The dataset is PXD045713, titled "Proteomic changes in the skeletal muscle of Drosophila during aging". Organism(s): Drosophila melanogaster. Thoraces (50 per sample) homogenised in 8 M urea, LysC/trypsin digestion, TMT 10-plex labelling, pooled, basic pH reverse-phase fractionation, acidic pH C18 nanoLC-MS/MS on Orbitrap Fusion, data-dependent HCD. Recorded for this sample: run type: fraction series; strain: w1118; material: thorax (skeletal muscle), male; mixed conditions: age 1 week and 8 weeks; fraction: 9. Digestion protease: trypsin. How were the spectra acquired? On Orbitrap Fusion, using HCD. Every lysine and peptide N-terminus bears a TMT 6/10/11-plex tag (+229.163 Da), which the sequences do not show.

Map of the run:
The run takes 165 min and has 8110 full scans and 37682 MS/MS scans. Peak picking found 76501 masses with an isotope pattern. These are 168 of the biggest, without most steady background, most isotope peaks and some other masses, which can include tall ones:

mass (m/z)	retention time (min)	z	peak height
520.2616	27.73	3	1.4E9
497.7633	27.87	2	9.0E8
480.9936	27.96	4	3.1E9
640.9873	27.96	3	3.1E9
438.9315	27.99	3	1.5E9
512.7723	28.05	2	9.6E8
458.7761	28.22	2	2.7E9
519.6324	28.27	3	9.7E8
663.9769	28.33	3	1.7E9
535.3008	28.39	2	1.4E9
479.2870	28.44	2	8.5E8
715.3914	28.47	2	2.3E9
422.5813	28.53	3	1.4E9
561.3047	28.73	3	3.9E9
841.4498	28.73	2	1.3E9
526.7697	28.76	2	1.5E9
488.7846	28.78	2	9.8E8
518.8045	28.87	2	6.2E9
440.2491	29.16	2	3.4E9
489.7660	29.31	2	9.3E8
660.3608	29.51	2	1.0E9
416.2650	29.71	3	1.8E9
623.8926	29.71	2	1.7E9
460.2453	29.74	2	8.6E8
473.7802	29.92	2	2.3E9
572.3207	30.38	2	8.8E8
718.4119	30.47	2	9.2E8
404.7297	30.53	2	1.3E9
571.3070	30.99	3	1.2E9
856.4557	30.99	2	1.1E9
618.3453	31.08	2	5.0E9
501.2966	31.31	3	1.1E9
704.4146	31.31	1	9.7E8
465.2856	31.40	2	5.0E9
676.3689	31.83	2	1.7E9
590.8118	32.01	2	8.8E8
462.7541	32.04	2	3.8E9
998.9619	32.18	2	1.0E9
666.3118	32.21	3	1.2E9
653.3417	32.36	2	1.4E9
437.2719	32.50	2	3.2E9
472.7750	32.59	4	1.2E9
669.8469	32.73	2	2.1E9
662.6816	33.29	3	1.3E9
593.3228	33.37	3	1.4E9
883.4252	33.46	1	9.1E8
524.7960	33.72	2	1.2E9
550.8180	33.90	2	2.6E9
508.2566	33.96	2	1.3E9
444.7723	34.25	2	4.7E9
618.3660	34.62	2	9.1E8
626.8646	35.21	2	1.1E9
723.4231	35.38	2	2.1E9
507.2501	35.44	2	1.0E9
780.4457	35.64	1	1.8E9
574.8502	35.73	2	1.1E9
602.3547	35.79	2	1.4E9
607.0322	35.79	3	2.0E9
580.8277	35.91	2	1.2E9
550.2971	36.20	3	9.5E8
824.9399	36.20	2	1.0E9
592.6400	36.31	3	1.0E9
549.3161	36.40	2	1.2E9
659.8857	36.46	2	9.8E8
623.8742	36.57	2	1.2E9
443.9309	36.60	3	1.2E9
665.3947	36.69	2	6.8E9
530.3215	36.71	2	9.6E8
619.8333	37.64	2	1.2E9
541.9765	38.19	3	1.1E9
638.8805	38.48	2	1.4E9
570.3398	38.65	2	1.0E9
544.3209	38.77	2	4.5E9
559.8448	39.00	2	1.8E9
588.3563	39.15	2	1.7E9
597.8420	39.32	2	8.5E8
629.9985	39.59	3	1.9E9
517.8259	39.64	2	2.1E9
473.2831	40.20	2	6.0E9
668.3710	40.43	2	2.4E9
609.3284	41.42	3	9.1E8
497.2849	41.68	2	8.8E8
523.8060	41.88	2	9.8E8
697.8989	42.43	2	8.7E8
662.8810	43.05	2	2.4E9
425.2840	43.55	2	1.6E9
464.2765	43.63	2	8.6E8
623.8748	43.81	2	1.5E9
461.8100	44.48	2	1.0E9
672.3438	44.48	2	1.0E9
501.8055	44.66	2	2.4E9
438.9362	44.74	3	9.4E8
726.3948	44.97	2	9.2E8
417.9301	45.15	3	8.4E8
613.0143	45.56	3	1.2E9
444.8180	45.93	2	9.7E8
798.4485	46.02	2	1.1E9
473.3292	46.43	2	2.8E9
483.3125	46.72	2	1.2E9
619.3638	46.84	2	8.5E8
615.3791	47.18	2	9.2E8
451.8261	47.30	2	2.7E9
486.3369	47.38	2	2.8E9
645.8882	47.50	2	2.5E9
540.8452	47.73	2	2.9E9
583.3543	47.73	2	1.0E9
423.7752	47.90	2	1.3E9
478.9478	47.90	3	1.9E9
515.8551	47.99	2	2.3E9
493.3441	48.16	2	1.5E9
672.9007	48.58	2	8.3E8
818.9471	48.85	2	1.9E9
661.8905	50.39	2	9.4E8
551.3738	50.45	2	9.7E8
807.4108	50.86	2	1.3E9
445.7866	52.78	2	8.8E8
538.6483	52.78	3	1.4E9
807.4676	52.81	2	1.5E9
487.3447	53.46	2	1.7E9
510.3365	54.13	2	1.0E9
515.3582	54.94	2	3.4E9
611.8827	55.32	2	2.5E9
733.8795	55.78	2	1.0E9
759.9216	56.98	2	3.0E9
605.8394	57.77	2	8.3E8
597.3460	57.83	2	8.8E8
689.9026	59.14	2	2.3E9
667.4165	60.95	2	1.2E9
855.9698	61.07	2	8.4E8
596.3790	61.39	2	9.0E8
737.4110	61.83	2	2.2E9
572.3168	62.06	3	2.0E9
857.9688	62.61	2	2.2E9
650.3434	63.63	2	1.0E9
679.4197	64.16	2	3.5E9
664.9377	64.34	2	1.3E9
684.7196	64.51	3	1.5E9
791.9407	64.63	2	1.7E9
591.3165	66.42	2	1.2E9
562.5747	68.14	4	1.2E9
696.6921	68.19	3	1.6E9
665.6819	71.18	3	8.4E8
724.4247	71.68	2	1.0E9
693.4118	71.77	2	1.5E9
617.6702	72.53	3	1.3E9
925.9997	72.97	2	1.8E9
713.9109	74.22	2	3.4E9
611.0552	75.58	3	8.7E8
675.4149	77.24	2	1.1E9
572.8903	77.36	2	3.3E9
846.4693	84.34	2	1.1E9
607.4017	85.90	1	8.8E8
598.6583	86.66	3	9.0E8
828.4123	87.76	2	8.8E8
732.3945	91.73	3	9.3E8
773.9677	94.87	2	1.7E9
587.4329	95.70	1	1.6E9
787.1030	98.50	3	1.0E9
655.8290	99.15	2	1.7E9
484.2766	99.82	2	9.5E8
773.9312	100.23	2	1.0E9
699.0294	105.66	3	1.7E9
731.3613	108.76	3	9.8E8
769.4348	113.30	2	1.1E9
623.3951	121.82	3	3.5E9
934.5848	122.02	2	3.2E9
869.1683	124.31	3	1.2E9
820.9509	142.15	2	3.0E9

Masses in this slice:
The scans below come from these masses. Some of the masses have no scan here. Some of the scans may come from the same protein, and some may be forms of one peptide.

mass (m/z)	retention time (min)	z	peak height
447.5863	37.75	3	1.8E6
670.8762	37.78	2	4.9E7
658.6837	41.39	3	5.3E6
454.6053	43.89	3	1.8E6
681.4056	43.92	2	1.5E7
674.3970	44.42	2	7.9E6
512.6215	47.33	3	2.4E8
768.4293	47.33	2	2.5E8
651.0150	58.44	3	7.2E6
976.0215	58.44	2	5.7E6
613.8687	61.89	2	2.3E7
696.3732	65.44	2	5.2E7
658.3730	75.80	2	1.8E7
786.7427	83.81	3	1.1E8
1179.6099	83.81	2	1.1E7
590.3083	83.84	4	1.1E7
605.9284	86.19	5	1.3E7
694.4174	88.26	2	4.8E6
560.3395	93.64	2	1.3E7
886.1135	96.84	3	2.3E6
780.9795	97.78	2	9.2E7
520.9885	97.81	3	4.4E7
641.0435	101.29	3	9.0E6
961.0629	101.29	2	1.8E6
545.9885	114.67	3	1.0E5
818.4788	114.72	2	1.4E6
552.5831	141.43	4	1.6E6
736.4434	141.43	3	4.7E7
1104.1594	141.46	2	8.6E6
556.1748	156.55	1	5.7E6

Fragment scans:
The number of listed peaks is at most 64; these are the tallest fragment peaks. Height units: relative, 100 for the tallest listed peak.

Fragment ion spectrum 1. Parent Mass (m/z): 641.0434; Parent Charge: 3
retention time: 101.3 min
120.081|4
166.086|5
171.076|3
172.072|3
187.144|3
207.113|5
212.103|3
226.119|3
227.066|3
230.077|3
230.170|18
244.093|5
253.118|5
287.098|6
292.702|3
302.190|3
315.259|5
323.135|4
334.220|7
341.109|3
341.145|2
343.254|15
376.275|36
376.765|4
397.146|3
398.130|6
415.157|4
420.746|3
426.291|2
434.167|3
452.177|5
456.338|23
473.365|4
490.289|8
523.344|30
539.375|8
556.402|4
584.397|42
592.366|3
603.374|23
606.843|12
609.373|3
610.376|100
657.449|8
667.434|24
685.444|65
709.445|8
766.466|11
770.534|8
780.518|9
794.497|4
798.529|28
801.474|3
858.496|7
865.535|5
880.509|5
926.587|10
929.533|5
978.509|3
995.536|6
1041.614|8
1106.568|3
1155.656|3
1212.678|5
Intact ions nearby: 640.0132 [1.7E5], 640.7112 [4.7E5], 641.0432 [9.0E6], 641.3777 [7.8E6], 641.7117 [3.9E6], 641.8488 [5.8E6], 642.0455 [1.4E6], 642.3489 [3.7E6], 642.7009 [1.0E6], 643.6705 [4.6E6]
Peptide: LLQTIQDNGVSFK
Estimated probability: 99%
What each peak is: y3 = 610.376, b4 = 685.444, b3 = 584.397, y1 = 376.275, y2 = 523.344, b5 = 798.529, b4-H2O = 667.434, b2 = 456.338, tag ion = 230.170, b1 = 343.254, y5 = 766.466, b6 = 926.587, b5-H2O = 780.518, y4 = 709.445, b7 = 1041.614, a4 = 657.449, a5 = 770.534, y7 = 995.536, internal DNG = 287.098, b9 = 1212.678, y6 = 880.509, internal QD = 244.093, a1 = 315.259, a3 = 556.402, imm(F) = 120.081, internal QDNG = 415.157, internal DN = 230.077, y7-NH3 = 978.509, y8-NH3 = 1106.568, internal NG = 172.072, y3-H2O = 592.366, b8 = 1155.656

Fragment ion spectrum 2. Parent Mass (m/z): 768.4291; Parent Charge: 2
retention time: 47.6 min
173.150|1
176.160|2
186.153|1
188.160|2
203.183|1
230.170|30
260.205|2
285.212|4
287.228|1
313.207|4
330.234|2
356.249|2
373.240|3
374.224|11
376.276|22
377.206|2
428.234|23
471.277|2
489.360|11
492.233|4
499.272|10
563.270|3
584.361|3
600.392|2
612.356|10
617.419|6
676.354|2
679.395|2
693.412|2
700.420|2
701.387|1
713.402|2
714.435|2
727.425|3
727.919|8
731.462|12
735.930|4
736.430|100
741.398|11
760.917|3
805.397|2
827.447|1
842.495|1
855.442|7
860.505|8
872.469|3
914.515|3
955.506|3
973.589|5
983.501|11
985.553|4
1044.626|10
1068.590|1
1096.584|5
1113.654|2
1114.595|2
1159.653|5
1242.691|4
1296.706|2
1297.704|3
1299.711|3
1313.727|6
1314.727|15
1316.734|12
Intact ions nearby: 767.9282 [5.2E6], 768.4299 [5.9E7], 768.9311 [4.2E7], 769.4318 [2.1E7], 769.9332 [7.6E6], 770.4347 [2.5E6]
Peptide: M(ox)DALENQLK
Estimated probability: 99%
What each peak is: precursor-CH4SO++ = 736.430, tag ion = 230.170, b2-CH4SO = 428.234, y1 = 376.276, y4 = 731.462, b5-CH4SO = 741.398, b7-CH4SO = 983.501, y2 = 489.360, b3-CH4SO = 499.272, y7 = 1044.626, b4-CH4SO = 612.356, y5 = 860.505, b6-CH4SO = 855.442, y3 = 617.419, y8 = 1159.653, b8-CH4SO = 1096.584, y6 = 973.589, b2 = 492.233, b3 = 563.270, y4-NH3 = 714.435, b1 = 377.206, b4 = 676.354, y3-NH3 = 600.392, b5 = 805.397, y5-H2O = 842.495

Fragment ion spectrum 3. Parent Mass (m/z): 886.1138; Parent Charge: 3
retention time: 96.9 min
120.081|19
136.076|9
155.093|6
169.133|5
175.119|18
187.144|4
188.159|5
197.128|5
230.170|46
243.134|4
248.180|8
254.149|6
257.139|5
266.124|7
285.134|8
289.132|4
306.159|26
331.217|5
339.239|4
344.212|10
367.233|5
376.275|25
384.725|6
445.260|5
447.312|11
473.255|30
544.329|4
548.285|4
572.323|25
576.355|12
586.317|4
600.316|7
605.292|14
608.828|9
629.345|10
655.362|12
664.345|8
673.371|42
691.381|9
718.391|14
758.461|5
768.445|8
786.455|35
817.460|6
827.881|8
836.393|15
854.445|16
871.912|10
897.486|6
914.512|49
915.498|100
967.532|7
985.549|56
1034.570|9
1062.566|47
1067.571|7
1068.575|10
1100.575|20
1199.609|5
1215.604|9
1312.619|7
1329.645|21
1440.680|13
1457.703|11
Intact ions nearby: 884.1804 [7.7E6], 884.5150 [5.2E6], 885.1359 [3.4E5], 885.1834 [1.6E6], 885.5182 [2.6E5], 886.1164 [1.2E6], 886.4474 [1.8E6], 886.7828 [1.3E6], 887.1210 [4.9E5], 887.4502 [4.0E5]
Peptide: NEVTLEFHQNDDAPVGLLEMR
Estimated probability: 99%
What each peak is: b6 = 915.498, y9 = 985.549, y8 = 914.512, b7 = 1062.566, tag ion = 230.170, b4 = 673.371, b5 = 786.455, b2 = 473.255, y2 = 306.159, b3 = 572.323, y12 = 1329.645, y10 = 1100.575, imm(F) = 120.081, y1 = 175.119, b12++ = 836.393, y6 = 718.391, y13-NH3 = 1440.680, b4-H2O = 655.362, y13 = 1457.703, b1 = 344.212, b13++ = 871.912, y11 = 1215.604, a7 = 1034.570, b5-H2O = 768.445, b9++ = 664.345, internal FH = 285.134, b12-NH3++ = 827.881, b8++ = 600.316, y9-H2O = 967.532, y12-NH3 = 1312.619, internal HQ = 266.124, y7 = 817.460, b6-H2O = 897.486, internal PVG = 254.149, a2 = 445.260, internal PVGL = 367.233, a5 = 758.461, internal PV = 197.128, internal FH-CO = 257.139, internal PV-CO = 169.133, internal LE = 243.134, y2-NH3 = 289.132, y4 = 548.285, a3 = 544.329

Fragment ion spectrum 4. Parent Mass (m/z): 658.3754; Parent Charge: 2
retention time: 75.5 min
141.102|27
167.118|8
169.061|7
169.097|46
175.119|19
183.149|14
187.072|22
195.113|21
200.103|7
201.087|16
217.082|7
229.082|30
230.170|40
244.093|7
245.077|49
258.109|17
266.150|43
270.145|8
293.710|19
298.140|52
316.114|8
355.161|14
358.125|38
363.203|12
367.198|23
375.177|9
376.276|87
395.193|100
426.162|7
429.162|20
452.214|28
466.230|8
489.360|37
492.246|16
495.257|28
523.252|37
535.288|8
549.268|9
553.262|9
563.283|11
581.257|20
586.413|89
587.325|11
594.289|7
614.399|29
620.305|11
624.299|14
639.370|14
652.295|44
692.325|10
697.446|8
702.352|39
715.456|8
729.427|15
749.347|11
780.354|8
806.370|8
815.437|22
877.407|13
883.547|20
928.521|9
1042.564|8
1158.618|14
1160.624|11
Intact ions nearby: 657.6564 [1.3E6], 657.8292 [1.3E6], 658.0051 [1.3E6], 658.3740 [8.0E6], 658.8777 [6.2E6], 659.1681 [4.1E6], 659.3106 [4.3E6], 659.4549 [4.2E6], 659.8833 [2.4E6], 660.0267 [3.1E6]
Peptide: LEDDLLNVR
Estimated probability: 90%
What each peak is: tag ion = 230.170, b4 = 702.352, y5 = 614.399, b5 = 815.437, y1 = 175.119, y6 = 729.427, b3 = 587.325, b6 = 928.521, b7 = 1042.564

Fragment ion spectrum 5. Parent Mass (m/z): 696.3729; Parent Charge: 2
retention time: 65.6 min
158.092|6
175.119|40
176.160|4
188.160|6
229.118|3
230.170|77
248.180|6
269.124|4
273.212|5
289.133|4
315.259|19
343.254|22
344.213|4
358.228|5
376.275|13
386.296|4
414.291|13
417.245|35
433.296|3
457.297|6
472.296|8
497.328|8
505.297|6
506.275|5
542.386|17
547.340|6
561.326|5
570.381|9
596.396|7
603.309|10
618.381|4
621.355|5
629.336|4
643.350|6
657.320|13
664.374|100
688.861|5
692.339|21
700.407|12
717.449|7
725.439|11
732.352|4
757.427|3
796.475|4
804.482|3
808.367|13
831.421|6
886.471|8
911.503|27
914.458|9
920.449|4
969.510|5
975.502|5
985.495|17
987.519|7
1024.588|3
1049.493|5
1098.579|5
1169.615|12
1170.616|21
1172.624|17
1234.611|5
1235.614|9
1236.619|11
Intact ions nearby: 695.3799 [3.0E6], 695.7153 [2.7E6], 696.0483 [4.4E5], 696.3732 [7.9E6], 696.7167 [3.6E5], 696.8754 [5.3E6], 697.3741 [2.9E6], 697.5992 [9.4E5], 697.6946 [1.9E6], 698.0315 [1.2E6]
Peptide: LAM(ox)VEADLER
Estimated probability: 99%
What each peak is: precursor-CH4SO++ = 664.374, tag ion = 230.170, y1 = 175.119, y3 = 417.245, b7-CH4SO = 911.503, b1 = 343.254, a1 = 315.259, y9-CH4SO = 985.495, b2 = 414.291, b5-CH4SO = 725.439, y5 = 603.309, y8-CH4SO = 914.458, b3-CH4SO = 497.328, b4-CH4SO = 596.396, y7 = 831.421, y1-NH3 = 158.092, b7 = 975.502, y9 = 1049.493, b3 = 561.326, y6 = 732.352, a2 = 386.296, b6-CH4SO = 796.475, b8-CH4SO = 1024.588

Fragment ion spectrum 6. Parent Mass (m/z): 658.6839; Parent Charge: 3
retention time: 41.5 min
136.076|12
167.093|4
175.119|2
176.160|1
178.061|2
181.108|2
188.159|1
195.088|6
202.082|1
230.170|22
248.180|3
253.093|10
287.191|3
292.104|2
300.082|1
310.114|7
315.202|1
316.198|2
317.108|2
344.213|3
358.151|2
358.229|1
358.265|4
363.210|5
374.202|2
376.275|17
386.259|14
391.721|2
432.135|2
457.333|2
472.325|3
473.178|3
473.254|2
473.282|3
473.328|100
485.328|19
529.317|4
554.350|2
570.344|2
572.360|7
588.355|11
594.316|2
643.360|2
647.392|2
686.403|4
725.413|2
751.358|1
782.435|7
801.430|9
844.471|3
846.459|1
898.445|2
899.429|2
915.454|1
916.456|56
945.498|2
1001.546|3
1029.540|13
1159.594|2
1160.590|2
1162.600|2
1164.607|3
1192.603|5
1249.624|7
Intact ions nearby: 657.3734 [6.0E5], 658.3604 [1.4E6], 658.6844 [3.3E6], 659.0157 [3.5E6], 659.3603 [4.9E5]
Peptide: GVVSNDDLYGHDPK
Estimated probability: 99%
What each peak is: y2 = 473.328, b7 = 916.456, tag ion = 230.170, b3 = 485.328, y1 = 376.275, b2 = 386.259, b8 = 1029.540, imm(Y) = 136.076, y3 = 588.355, internal HD = 253.093, b6 = 801.430, b10 = 1249.624, internal GHD = 310.114, b4 = 572.360, y5 = 782.435, internal GH = 195.088, b9 = 1192.603, y4++ = 363.210, a2 = 358.265, b5 = 686.403, internal GH-CO = 167.093, b1 = 287.191, internal YGHD = 473.178, a8 = 1001.546, a9 = 1164.607, y4 = 725.413, a3 = 457.333, b7-NH3 = 899.429, y6 = 945.498, internal SNDD = 432.135, b4-H2O = 554.350, y6++ = 473.254, y5++ = 391.721, internal YGH = 358.151, internal SND = 317.108, b7-H2O = 898.445, y3-H2O = 570.344, b12++ = 751.358, internal SN = 202.082

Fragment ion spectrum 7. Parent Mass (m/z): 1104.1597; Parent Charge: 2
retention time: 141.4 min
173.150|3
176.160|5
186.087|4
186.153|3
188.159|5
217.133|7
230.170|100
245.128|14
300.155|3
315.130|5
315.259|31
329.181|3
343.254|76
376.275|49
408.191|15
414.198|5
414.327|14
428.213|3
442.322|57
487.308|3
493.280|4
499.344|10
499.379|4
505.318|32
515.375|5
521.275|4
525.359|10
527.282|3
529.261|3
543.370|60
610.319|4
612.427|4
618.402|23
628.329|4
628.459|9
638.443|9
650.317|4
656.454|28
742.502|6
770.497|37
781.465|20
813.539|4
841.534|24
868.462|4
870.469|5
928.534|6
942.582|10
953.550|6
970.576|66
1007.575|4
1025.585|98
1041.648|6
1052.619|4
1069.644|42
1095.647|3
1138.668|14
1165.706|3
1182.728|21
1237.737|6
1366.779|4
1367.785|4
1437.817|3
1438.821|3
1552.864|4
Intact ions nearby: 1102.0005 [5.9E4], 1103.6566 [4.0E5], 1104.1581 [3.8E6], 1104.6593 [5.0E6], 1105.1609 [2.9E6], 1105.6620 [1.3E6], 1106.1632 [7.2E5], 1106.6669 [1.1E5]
Peptide: LVTLNAEVIPFYLEK
Estimated probability: 99%
What each peak is: tag ion = 230.170, y6 = 1025.585, b1 = 343.254, b7 = 970.576, b3 = 543.370, b2 = 442.322, y1 = 376.275, b8 = 1069.644, b5 = 770.497, y2 = 505.318, a1 = 315.259, b4 = 656.454, b6 = 841.534, y3 = 618.402, b9 = 1182.728, y4 = 781.465, internal PFY = 408.191, y7 = 1138.668, a2 = 414.327, internal PF = 245.128, b3-H2O = 525.359, a7 = 942.582, b4-H2O = 638.443, a4 = 628.459, internal PF-CO = 217.133, b7-NH3 = 953.550, a5 = 742.502, y5 = 928.534, y8 = 1237.737, a8 = 1041.648, internal NAEV = 414.198, a3 = 515.375, internal NAE = 315.130, y6-H2O = 1007.575, internal IPFY = 521.275, b8-NH3 = 1052.619, internal PFYLE = 650.317, a6 = 813.539, internal NA = 186.087, y9 iso1 = 1367.785, y9 = 1366.779, y10 iso1 = 1438.821, internal AEV = 300.155, b9-NH3 = 1165.706, internal LNAE = 428.213, precursor-NH3++ = 1095.647, internal TLN = 329.181, y2-H2O = 487.308, y10 = 1437.817

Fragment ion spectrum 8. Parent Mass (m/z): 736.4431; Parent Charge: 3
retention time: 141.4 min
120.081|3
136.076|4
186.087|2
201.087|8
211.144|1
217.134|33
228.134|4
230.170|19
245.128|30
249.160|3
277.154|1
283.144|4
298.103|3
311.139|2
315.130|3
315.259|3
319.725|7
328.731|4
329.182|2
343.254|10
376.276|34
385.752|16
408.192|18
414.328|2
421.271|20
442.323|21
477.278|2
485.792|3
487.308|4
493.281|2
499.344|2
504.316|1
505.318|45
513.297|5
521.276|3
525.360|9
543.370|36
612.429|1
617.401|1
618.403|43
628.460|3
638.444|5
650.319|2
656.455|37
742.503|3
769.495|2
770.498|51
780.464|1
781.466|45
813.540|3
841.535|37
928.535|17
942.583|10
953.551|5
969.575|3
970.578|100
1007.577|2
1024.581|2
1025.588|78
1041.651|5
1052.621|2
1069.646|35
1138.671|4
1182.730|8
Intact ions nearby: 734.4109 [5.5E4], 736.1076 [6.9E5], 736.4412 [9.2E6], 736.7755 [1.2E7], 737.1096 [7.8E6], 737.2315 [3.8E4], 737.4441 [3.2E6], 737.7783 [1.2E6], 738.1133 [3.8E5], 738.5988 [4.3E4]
Same neutral mass as scan 7, at another charge and at about the same time. Shared peaks include that scan's b9, y1, y2, y3, y4, y5, y6 and y7.
Peptide: LVTLNAEVIPFYLEK
Estimated probability: 99%
What each peak is: b7 = 970.578, y6 = 1025.588, b5 = 770.498, y4 = 781.466, y2 = 505.318, y3 = 618.403, b4 = 656.455, b6 = 841.535, b3 = 543.370, b8 = 1069.646, y1 = 376.276, internal PF-CO = 217.134, internal PF = 245.128, b2 = 442.323, tag ion = 230.170, internal PFY = 408.192, y5 = 928.535, a7 = 942.583, b1 = 343.254, b3-H2O = 525.360, b9 = 1182.730, internal AE = 201.087, b4-H2O = 638.444, y6++ = 513.297, b7-NH3 = 953.551, a8 = 1041.651, internal LN = 228.134, imm(Y) = 136.076, internal FY-CO = 283.144, y2-H2O = 487.308, y7 = 1138.671, internal YL-CO = 249.160, internal IPFY = 521.276, internal NAE = 315.130, a6 = 813.540, a4 = 628.460, imm(F) = 120.081, a5 = 742.503, a1 = 315.259, internal NA = 186.087, y6-H2O = 1007.577, internal TLN = 329.182, internal FY = 311.139, b8-NH3 = 1052.621, a2 = 414.328, internal PFYLE = 650.319, internal YL = 277.154, internal IP = 211.144

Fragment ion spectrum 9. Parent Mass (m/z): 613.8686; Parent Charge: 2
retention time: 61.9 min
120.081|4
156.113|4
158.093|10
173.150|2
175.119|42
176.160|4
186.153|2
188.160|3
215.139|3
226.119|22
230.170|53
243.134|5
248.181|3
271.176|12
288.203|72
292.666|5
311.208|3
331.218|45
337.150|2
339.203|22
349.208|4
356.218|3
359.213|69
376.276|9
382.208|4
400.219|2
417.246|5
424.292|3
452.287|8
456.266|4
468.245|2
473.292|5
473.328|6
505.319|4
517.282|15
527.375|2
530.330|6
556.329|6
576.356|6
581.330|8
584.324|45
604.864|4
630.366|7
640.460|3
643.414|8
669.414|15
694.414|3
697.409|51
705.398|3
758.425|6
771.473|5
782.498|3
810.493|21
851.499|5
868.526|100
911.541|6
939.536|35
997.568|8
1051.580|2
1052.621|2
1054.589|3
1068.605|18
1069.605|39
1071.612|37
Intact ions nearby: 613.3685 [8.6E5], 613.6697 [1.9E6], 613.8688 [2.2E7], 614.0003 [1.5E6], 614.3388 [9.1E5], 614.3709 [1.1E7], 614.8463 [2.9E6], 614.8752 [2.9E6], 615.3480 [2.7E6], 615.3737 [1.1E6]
Peptide: EPQIIELR
Estimated probability: 99%
What each peak is: y7 = 868.526, y2 = 288.203, b1 = 359.213, tag ion = 230.170, b4 = 697.409, b3 = 584.324, a1 = 331.218, y1 = 175.119, b6 = 939.536, internal PQ = 226.119, internal PQI = 339.203, b5 = 810.493, a4 = 669.414, y2-NH3 = 271.176, y1-NH3 = 158.093, internal PQIIE = 581.330, internal PQII = 452.287, y5 = 643.414, y4 = 530.330, a3 = 556.329, a6 = 911.541, y7-NH3 = 851.499, y6 = 771.473, internal IE = 243.134, y3 = 417.246, precursor-H2O++ = 604.864, b2 = 456.266, a5 = 782.498, internal IE-CO = 215.139, internal PQIIEL = 694.414, internal IIE = 356.218, y3-NH3 = 400.219, b7 = 1052.621

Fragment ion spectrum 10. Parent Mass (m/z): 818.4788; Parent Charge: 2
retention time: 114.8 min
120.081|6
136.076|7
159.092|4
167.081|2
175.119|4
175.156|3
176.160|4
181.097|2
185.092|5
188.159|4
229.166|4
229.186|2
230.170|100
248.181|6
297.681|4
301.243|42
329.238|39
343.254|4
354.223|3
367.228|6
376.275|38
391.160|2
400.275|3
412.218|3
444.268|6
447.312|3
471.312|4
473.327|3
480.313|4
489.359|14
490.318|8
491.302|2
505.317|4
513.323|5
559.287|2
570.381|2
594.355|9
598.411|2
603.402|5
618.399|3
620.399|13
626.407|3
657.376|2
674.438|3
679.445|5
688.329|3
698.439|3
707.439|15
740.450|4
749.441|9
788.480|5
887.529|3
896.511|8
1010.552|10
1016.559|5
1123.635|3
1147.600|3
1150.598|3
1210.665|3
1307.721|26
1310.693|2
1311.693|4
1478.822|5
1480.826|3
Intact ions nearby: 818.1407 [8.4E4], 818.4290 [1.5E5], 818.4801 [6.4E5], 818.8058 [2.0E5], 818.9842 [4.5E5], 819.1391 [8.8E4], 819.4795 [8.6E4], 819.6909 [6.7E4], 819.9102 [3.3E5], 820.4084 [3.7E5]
Peptide: VPSINFEMLK
Estimated probability: 99%
What each peak is: tag ion = 230.170, a1 = 301.243, b1 = 329.238, y1 = 376.275, y9 = 1307.721, y2 = 489.359, y3 = 620.399, y6 = 1010.552, y4 = 749.441, y5 = 896.511, imm(F) = 120.081, b7 = 1016.559, internal PS = 185.092, b3 = 513.323, b5 = 740.450, b8 = 1147.600, y8 = 1210.665, internal PSINFE = 688.329, y7 = 1123.635, internal PSIN = 412.218, b4 = 626.407, internal PS-H2O = 167.081, internal NFE = 391.160, a4 = 598.411, internal PSINF = 559.287

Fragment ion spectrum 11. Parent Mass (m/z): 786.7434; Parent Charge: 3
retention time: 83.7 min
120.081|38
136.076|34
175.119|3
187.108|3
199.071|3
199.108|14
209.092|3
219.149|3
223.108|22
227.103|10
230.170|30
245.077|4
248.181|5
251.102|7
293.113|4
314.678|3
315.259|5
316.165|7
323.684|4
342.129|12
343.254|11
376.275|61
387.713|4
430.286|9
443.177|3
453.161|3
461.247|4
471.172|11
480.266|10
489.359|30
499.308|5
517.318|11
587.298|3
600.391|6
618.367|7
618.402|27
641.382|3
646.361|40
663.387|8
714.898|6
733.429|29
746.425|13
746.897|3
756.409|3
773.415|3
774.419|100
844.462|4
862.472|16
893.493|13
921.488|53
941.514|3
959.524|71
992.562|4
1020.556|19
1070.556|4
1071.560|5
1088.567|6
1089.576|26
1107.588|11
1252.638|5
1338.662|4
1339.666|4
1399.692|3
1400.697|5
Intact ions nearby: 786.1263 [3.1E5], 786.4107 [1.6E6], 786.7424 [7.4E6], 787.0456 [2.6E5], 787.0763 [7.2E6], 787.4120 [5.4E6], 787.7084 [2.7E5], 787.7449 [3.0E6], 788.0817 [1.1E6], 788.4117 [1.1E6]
Peptide: LSSEQFVSYEPEDEIK
Estimated probability: 99%
What each peak is: b5 = 774.419, y6 = 959.524, y1 = 376.275, b6 = 921.488, b4 = 646.361, imm(F) = 120.081, imm(Y) = 136.076, tag ion = 230.170, y2 = 489.359, y4 = 733.429, y3 = 618.402, b8-H2O = 1089.576, internal SY-CO = 223.108, b7 = 1020.556, y5 = 862.472, internal EP-CO = 199.108, a6 = 893.493, a5 = 746.425, internal PED = 342.129, b8 = 1107.588, b3 = 517.318, internal EPED = 471.172, b1 = 343.254, internal EP = 227.103, y6++ = 480.266, b2 = 430.286, internal SY = 251.102, a4 = 618.367, y7 = 1088.567, y3-H2O = 600.391, a1 = 315.259, y7-H2O iso1 = 1071.560, b9-H2O = 1252.638, b10 iso1 = 1400.697, b3-H2O = 499.308, internal ED = 245.077, y9 iso1 = 1339.666, internal YE = 293.113, y5-H2O = 844.462, a7 = 992.562, y7-H2O = 1070.556, y9 = 1338.662, b10 = 1399.692, internal VS = 187.108, b5-H2O = 756.409, internal EP-H2O = 209.092, y6-H2O = 941.514

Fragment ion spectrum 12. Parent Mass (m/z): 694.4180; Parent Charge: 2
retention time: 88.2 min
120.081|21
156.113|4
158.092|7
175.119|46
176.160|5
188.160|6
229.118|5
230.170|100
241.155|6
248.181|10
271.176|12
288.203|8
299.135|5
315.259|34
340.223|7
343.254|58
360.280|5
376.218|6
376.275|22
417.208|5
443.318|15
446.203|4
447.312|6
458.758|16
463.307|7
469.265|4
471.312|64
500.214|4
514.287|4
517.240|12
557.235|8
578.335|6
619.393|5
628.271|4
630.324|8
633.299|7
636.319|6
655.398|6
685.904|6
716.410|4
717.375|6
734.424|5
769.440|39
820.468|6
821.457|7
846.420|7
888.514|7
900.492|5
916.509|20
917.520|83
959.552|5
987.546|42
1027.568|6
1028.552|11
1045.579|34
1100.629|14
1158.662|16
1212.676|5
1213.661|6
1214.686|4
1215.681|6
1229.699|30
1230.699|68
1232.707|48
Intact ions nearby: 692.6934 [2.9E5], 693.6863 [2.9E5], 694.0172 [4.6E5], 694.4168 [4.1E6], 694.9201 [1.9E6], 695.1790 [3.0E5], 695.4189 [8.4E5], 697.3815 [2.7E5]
Peptide: LQPSNFAILR
Estimated probability: 99%
What each peak is: tag ion = 230.170, y8 = 917.520, b2 = 471.312, b1 = 343.254, y1 = 175.119, b7 = 987.546, b5 = 769.440, y9 = 1045.579, a1 = 315.259, imm(F) = 120.081, b6 = 916.509, a2 = 443.318, b8 = 1100.629, internal PSNFA = 517.240, y2-NH3 = 271.176, y9-NH3 = 1028.552, internal PSNFAI = 630.324, y2 = 288.203, y1-NH3 = 158.092, a6 = 888.514, precursor-NH3++ = 685.904, y9-H2O = 1027.568, y7 = 820.468, b4 = 655.398, y5 = 619.393, internal PSN = 299.135, a7 = 959.552, y8-NH3 = 900.492, y6-NH3 = 716.410, internal PSNF = 446.203, y9-H2O++ = 514.287

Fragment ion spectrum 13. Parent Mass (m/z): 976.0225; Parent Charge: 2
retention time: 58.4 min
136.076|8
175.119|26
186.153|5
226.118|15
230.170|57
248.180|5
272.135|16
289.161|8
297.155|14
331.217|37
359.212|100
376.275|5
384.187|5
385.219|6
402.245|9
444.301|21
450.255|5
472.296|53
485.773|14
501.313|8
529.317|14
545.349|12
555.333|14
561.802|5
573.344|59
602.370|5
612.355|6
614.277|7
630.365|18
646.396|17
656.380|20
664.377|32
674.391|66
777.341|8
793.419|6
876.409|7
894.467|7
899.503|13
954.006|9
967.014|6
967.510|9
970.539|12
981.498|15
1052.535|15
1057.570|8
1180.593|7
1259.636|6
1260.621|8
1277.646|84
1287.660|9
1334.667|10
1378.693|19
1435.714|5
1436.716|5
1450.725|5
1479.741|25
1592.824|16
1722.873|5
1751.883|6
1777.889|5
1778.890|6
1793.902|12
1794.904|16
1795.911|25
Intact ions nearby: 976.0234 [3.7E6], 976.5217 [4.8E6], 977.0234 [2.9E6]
Peptide: ELTTPQASTEYVINR
Estimated probability: 99%
What each peak is: b1 = 359.212, y11 = 1277.646, b4 = 674.391, b3 = 573.344, tag ion = 230.170, b2 = 472.296, a1 = 331.217, y5 = 664.377, y1 = 175.119, y13 = 1479.741, a2 = 444.301, b4-H2O = 656.380, y12 = 1378.693, a4 = 646.396, y2-NH3 = 272.135, y14 = 1592.824, internal PQ = 226.118, y8 = 981.498, y9 = 1052.535, internal PQA = 297.155, b3-H2O = 555.333, b6 = 899.503, a3 = 545.349, b7 = 970.539, y3 = 402.245, b10 = 1287.660, precursor-NH3++ = 967.510, imm(Y) = 136.076, y2 = 289.161, y4 = 501.313, b8 = 1057.570, y11-NH3 = 1260.621, y7 = 894.467, y10 = 1180.593, internal PQASTE = 614.277, y3-NH3 = 385.219, y6 = 793.419, y11-H2O = 1259.636, precursor-H2O++ = 967.014, internal PQAS = 384.187, b11 = 1450.725

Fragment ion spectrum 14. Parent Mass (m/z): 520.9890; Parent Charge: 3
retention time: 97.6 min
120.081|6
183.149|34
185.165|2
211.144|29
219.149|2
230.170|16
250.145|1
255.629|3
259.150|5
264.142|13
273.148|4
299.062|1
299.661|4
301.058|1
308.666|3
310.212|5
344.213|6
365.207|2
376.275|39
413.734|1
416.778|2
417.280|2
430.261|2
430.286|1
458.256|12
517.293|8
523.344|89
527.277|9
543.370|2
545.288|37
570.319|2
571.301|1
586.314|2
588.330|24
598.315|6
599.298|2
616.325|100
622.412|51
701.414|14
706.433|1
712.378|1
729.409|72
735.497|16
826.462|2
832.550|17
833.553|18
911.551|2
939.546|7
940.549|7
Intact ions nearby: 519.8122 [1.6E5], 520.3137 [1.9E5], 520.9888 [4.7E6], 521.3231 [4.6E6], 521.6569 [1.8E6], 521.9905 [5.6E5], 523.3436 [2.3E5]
Peptide: NNSALPLVFK
Estimated probability: 99%
What each peak is: b4 = 616.325, y2 = 523.344, b5 = 729.409, y3 = 622.412, y1 = 376.275, b3 = 545.288, internal LP-CO = 183.149, internal LP = 211.144, a4 = 588.330, y5 iso1 = 833.553, y5 = 832.550, y4 = 735.497, tag ion = 230.170, a5 = 701.414, b2 = 458.256, b3-H2O = 527.277, a3 = 517.293, b7 iso1 = 940.549, b7 = 939.546, imm(F) = 120.081, b4-H2O = 598.315, b1 = 344.213, internal PLV = 310.212, a7 = 911.551, a2 = 430.261, b6 = 826.462, y5++ = 416.778, b4-NH3 = 599.298, b5-NH3 = 712.378

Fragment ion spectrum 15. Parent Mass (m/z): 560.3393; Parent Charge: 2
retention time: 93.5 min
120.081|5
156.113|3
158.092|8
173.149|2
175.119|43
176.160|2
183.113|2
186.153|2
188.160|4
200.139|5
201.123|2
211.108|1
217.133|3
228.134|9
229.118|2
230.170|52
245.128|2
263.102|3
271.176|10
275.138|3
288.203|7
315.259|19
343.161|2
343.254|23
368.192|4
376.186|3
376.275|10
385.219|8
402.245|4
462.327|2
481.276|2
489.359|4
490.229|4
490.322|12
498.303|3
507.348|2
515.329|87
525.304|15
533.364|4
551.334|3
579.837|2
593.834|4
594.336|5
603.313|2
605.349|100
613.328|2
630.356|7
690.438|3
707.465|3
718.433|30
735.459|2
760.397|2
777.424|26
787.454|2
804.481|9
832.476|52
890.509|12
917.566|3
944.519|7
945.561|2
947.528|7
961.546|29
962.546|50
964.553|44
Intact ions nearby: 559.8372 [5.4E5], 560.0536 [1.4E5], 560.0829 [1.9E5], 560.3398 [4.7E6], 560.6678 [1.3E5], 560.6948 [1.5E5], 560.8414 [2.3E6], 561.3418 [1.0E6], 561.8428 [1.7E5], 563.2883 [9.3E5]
Peptide: IFDLNIR
Estimated probability: 99%
What each peak is: b3 = 605.349, y4 = 515.329, b5 = 832.476, tag ion = 230.170, y1 = 175.119, b4 = 718.433, y6 = 777.424, b1 = 343.254, a1 = 315.259, b2 = 490.322, y2-NH3 = 271.176, a5 = 804.481, internal LN = 228.134, y3-NH3 = 385.219, y1-NH3 = 158.092, y2 = 288.203, y5 = 630.356, internal LN-CO = 200.139, imm(F) = 120.081, y3 = 402.245, internal FDLN = 490.229, y4-NH3 = 498.303, internal FDL = 376.186, internal FD = 263.102, precursor-H2O++ = 551.334, a4 = 690.438, a6 = 917.566, y5-NH3 = 613.328, b6 = 945.561, internal DLN = 343.161, internal DL-CO = 201.123, internal DL = 229.118, a2 = 462.327, y6-NH3 = 760.397

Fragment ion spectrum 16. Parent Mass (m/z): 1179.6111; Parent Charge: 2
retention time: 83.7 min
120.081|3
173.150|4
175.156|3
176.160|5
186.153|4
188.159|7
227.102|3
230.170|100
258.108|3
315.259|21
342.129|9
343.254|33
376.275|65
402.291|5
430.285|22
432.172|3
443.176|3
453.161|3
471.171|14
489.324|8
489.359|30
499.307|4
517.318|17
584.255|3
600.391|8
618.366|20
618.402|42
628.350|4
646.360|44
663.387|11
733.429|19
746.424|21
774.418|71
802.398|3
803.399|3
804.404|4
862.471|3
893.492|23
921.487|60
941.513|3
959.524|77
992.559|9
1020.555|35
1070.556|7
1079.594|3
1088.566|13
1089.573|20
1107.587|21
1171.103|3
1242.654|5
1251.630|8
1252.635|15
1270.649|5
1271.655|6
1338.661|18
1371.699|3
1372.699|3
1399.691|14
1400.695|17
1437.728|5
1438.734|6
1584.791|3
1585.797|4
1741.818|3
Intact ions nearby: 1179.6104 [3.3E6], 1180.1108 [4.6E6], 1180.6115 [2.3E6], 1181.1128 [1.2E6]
Same neutral mass as scan 11, at another charge and at about the same time. The peaks in common include scan 11's y1, y2, y3, y4, y5, y6, y7 and y9.
Peptide: LSSEQFVSYEPEDEIK
Estimated probability: 99%
What each peak is: tag ion = 230.170, y6 = 959.524, b5 = 774.418, y1 = 376.275, b6 = 921.487, b4 = 646.360, y3 = 618.402, b7 = 1020.555, b1 = 343.254, y2 = 489.359, a6 = 893.492, b2 = 430.285, b8 = 1107.587, a1 = 315.259, a5 = 746.424, b8-H2O = 1089.573, a4 = 618.366, y4 = 733.429, y9 = 1338.661, b10 iso1 = 1400.695, b3 = 517.318, b9-H2O = 1252.635, internal EPED = 471.171, b10 = 1399.691, y7 = 1088.566, internal PED = 342.129, a7 = 992.559, a3 = 489.324, y3-H2O = 600.391, y8 = 1251.630, y7-H2O = 1070.556, y10 iso1 = 1438.734, b9 iso1 = 1271.655, a2 = 402.291, y10 = 1437.728, a9 = 1242.654, b9 = 1270.649, b4-H2O = 628.350, b3-H2O = 499.307, y11 iso1 = 1585.797, internal EP = 227.102, internal PEDEI = 584.255, y6-H2O = 941.513, a10 iso1 = 1372.699, a8 = 1079.594, precursor-NH3++ = 1171.103, a10 = 1371.699, internal EQ = 258.108, y5 = 862.471, imm(F) = 120.081, y11 = 1584.791, internal SSEQ = 432.172

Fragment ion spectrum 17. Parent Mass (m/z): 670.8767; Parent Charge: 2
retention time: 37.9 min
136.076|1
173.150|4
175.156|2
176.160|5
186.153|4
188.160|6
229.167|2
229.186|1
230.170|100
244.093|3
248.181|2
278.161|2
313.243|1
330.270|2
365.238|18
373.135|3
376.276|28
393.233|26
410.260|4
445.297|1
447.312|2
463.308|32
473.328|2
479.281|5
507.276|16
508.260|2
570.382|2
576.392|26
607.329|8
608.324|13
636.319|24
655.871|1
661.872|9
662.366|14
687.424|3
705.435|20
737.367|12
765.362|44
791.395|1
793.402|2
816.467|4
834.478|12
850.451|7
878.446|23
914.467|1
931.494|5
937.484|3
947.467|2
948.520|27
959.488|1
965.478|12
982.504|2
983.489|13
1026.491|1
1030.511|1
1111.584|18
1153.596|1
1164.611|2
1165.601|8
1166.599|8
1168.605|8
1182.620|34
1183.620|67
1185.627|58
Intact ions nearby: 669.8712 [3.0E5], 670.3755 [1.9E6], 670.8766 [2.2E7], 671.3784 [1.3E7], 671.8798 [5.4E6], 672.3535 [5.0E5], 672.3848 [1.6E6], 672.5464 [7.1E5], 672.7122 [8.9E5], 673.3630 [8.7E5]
Peptide: YNEELSK
Estimated probability: 99%
What each peak is: tag ion = 230.170, b4 = 765.362, y2 = 463.308, y1 = 376.276, y6 = 948.520, b1 = 393.233, y3 = 576.392, b3 = 636.319, b5 = 878.446, y4 = 705.435, a1 = 365.238, b2 = 507.276, precursor-NH3++ = 662.366, a3 = 608.324, a4 = 737.367, b6 = 965.478, y5 = 834.478, precursor-H2O++ = 661.872, a5 = 850.451, y6-NH3 = 931.494, a2 = 479.281, y5-H2O = 816.467, internal NE = 244.093, internal NEE = 373.135, y4-H2O = 687.424, a6 = 937.484, b6-H2O = 947.467, y2-H2O = 445.297, imm(Y) = 136.076

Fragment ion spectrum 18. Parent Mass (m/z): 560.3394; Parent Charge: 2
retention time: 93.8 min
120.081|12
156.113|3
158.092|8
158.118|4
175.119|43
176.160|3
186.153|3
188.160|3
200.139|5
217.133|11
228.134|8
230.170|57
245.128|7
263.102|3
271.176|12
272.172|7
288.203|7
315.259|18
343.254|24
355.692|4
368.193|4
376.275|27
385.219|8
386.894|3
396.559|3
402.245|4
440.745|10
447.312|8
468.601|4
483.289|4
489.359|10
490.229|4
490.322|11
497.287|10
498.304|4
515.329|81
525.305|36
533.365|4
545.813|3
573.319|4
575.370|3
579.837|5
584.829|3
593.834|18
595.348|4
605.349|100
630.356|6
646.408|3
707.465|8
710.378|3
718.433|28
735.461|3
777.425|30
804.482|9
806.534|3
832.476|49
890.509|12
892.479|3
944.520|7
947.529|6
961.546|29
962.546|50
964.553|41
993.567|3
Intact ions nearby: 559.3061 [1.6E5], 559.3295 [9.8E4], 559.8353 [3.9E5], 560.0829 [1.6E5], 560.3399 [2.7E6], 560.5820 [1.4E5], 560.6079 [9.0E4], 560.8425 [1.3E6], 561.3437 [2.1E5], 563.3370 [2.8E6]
The same precursor as scan 15 and at about the same time. Recurring here: that scan's b4, b5, y1, y2, y3, y4, y5 and y6.
Peptide: IFDLNIR
Estimated probability: 99%
What each peak is: b3 = 605.349, y4 = 515.329, tag ion = 230.170, b5 = 832.476, y1 = 175.119, y6 = 777.425, b4 = 718.433, b1 = 343.254, a1 = 315.259, imm(F) = 120.081, y2-NH3 = 271.176, b2 = 490.322, a5 = 804.482, internal LN = 228.134, y1-NH3 = 158.092, y3-NH3 = 385.219, y2 = 288.203, y5 = 630.356, internal LN-CO = 200.139, y3 = 402.245, internal FDLN = 490.229, y4-NH3 = 498.304, internal FD = 263.102

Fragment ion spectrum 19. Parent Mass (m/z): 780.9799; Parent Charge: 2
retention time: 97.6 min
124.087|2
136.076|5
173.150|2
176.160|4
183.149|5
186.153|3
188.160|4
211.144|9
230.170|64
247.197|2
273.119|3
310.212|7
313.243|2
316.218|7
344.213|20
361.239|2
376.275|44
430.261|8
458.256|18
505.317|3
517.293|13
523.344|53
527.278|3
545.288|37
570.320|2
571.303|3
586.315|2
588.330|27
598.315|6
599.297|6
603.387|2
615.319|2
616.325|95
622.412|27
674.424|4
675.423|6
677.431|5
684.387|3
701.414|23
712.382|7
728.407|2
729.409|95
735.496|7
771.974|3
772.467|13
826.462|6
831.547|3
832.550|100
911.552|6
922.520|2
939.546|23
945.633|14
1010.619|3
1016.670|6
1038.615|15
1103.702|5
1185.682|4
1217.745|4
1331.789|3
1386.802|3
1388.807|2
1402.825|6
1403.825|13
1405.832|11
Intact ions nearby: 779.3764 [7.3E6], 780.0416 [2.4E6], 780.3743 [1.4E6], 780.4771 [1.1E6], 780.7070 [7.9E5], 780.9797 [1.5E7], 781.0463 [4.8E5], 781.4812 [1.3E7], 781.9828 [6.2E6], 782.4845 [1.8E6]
Same neutral mass as scan 14, at another charge and at about the same time. The peaks in common include that scan's b5, b6, b7, y1, y2, y3, y4 and y5.
Peptide: NNSALPLVFK
Estimated probability: 99%
What each peak is: y5 = 832.550, b4 = 616.325, b5 = 729.409, tag ion = 230.170, y2 = 523.344, y1 = 376.275, b3 = 545.288, y3 = 622.412, a4 = 588.330, b7 = 939.546, a5 = 701.414, b1 = 344.213, b2 = 458.256, b8 = 1038.615, y6 = 945.633, precursor-NH3++ = 772.467, a3 = 517.293, internal LP = 211.144, a2 = 430.261, b5-NH3 = 712.382, y4 = 735.496, internal PLV = 310.212, a1 = 316.218, b4-H2O = 598.315, y7 = 1016.670, b4-NH3 = 599.297, a7 = 911.552, b6 = 826.462, y8 = 1103.702, internal LP-CO = 183.149, b9 = 1185.682, y9 = 1217.745, a8 = 1010.619, b3-H2O = 527.278, precursor-H2O++ = 771.974, internal NSA = 273.119, b7-NH3 = 922.520

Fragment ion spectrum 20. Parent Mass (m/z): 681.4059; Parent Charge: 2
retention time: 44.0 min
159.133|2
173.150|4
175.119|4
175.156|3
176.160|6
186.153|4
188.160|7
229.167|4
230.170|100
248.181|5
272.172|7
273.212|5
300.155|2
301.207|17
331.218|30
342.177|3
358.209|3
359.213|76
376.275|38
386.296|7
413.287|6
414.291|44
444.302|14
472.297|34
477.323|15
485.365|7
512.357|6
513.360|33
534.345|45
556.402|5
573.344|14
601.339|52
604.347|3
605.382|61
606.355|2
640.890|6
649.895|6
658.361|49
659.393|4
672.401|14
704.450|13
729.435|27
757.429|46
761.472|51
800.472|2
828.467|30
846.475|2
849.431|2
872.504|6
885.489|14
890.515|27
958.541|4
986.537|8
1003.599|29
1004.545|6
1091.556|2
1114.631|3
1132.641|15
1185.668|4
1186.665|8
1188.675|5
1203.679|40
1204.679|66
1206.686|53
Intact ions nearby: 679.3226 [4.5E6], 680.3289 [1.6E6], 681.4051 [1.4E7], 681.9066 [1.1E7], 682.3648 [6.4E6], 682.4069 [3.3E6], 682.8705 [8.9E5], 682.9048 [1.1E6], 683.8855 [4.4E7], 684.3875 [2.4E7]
Peptide: ELEGVAGTK
Estimated probability: 99%
What each peak is: tag ion = 230.170, b1 = 359.213, y4 = 605.382, b3 = 601.339, y6 = 761.472, b4 = 658.361, b5 = 757.429, y3 = 534.345, y1 = 376.275, b2 = 472.297, b6 = 828.467, a1 = 331.218, y8 = 1003.599, a5 = 729.435, y7 = 890.515, y2 = 477.323, precursor-H2O++ = 672.401, a2 = 444.302, a3 = 573.344, b7 = 885.489, y5 = 704.450, b8 = 986.537, y7-H2O = 872.504, a8 = 958.541, a6 = 800.472, internal LEG = 300.155

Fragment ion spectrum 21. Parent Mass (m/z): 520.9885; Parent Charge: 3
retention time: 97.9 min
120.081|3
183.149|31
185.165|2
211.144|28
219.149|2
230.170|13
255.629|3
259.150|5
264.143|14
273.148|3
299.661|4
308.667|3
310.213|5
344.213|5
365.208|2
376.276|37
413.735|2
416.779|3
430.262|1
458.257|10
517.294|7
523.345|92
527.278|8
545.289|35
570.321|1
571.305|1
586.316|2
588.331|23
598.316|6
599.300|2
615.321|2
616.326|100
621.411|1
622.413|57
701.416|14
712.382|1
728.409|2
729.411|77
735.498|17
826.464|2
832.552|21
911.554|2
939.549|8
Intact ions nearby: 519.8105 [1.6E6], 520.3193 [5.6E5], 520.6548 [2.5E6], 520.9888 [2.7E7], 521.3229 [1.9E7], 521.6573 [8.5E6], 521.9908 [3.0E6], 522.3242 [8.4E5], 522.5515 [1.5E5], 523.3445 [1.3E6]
Same precursor as scan 14 and at about the same time. Recurring here: scan 14's b6, b7, y1, y2, y3, y4, y5 and y5++.
Peptide: NNSALPLVFK
Estimated probability: 99%
What each peak is: b4 = 616.326, y2 = 523.345, b5 = 729.411, y3 = 622.413, y1 = 376.276, b3 = 545.289, internal LP-CO = 183.149, internal LP = 211.144, a4 = 588.331, y5 = 832.552, y4 = 735.498, a5 = 701.416, tag ion = 230.170, b2 = 458.257, b7 = 939.549, b3-H2O = 527.278, a3 = 517.294, b4-H2O = 598.316, internal PLV = 310.213, b1 = 344.213, imm(F) = 120.081, y5++ = 416.779, a7 = 911.554, b6 = 826.464, b4-NH3 = 599.300, a2 = 430.262, b5-NH3 = 712.382

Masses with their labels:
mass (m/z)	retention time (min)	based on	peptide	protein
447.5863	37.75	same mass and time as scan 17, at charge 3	YNEELSK	eEF1gamma
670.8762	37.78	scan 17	YNEELSK	eEF1gamma
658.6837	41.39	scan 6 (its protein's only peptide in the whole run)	GVVSNDDLYGHDPK	CG8202 (rests on one peptide)
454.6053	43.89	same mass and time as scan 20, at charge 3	ELEGVAGTK	RE08455p (Q8MS45)
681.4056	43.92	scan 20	ELEGVAGTK	RE08455p (Q8MS45)
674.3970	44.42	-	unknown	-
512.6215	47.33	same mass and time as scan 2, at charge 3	M(ox)DALENQLK	Tm1
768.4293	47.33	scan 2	M(ox)DALENQLK	Tm1
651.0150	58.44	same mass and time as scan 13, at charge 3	ELTTPQASTEYVINR	mRpL18
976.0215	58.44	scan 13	ELTTPQASTEYVINR	mRpL18
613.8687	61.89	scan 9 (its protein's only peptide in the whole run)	EPQIIELR	Vps37B (rests on one peptide)
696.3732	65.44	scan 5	LAM(ox)VEADLER	Tm1
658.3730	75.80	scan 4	LEDDLLNVR	a variant or close relative of Tm1
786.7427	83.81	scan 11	LSSEQFVSYEPEDEIK	GstS1
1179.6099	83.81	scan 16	LSSEQFVSYEPEDEIK	GstS1
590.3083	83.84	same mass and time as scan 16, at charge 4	LSSEQFVSYEPEDEIK	GstS1
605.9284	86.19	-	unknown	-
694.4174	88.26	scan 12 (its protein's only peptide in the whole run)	LQPSNFAILR	Gdap1 (rests on one peptide)
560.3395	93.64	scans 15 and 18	IFDLNIR	RE08455p (Q8MS45)
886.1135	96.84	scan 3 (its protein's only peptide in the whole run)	NEVTLEFHQNDDAPVGLLEMR	Ssrp (rests on one peptide)
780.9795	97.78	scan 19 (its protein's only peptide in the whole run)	NNSALPLVFK	Vap33 (rests on one peptide)
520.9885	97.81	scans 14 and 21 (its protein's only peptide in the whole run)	NNSALPLVFK	Vap33 (rests on one peptide)
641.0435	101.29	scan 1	LLQTIQDNGVSFK	mRpL18
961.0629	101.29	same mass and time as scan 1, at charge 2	LLQTIQDNGVSFK	mRpL18
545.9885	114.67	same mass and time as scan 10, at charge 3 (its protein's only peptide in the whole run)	VPSINFEMLK	GNBP2 (rests on one peptide)
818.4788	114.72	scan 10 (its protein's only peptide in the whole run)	VPSINFEMLK	GNBP2 (rests on one peptide)
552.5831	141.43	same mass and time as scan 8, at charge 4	LVTLNAEVIPFYLEK	GstS1
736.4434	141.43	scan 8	LVTLNAEVIPFYLEK	GstS1
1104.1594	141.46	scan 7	LVTLNAEVIPFYLEK	GstS1
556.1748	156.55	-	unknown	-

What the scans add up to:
- Scans 1 and 13: 2 peptides of Large ribosomal subunit protein uL18m (mRpL18, Q9XY36). These scans cover residues 19-33 and 141-153 of its 186 residues.
- Scans 2, 4 and 5: 3 peptides of Tropomyosin-1, isoforms 33/34 (Tm1, P49455) or of its close relatives.
- Scans 7, 8, 11 and 16: 2 peptides of glutathione transferase (GstS1, A0A0B4KFT5). These scans cover residues 146-161 and 165-179 of its 250 residues.
- Scans 15, 18 and 20: 2 peptides of RE08455p (CG4752, Q8MS45). These scans cover residues 116-122 and 154-162 of its 1294 residues.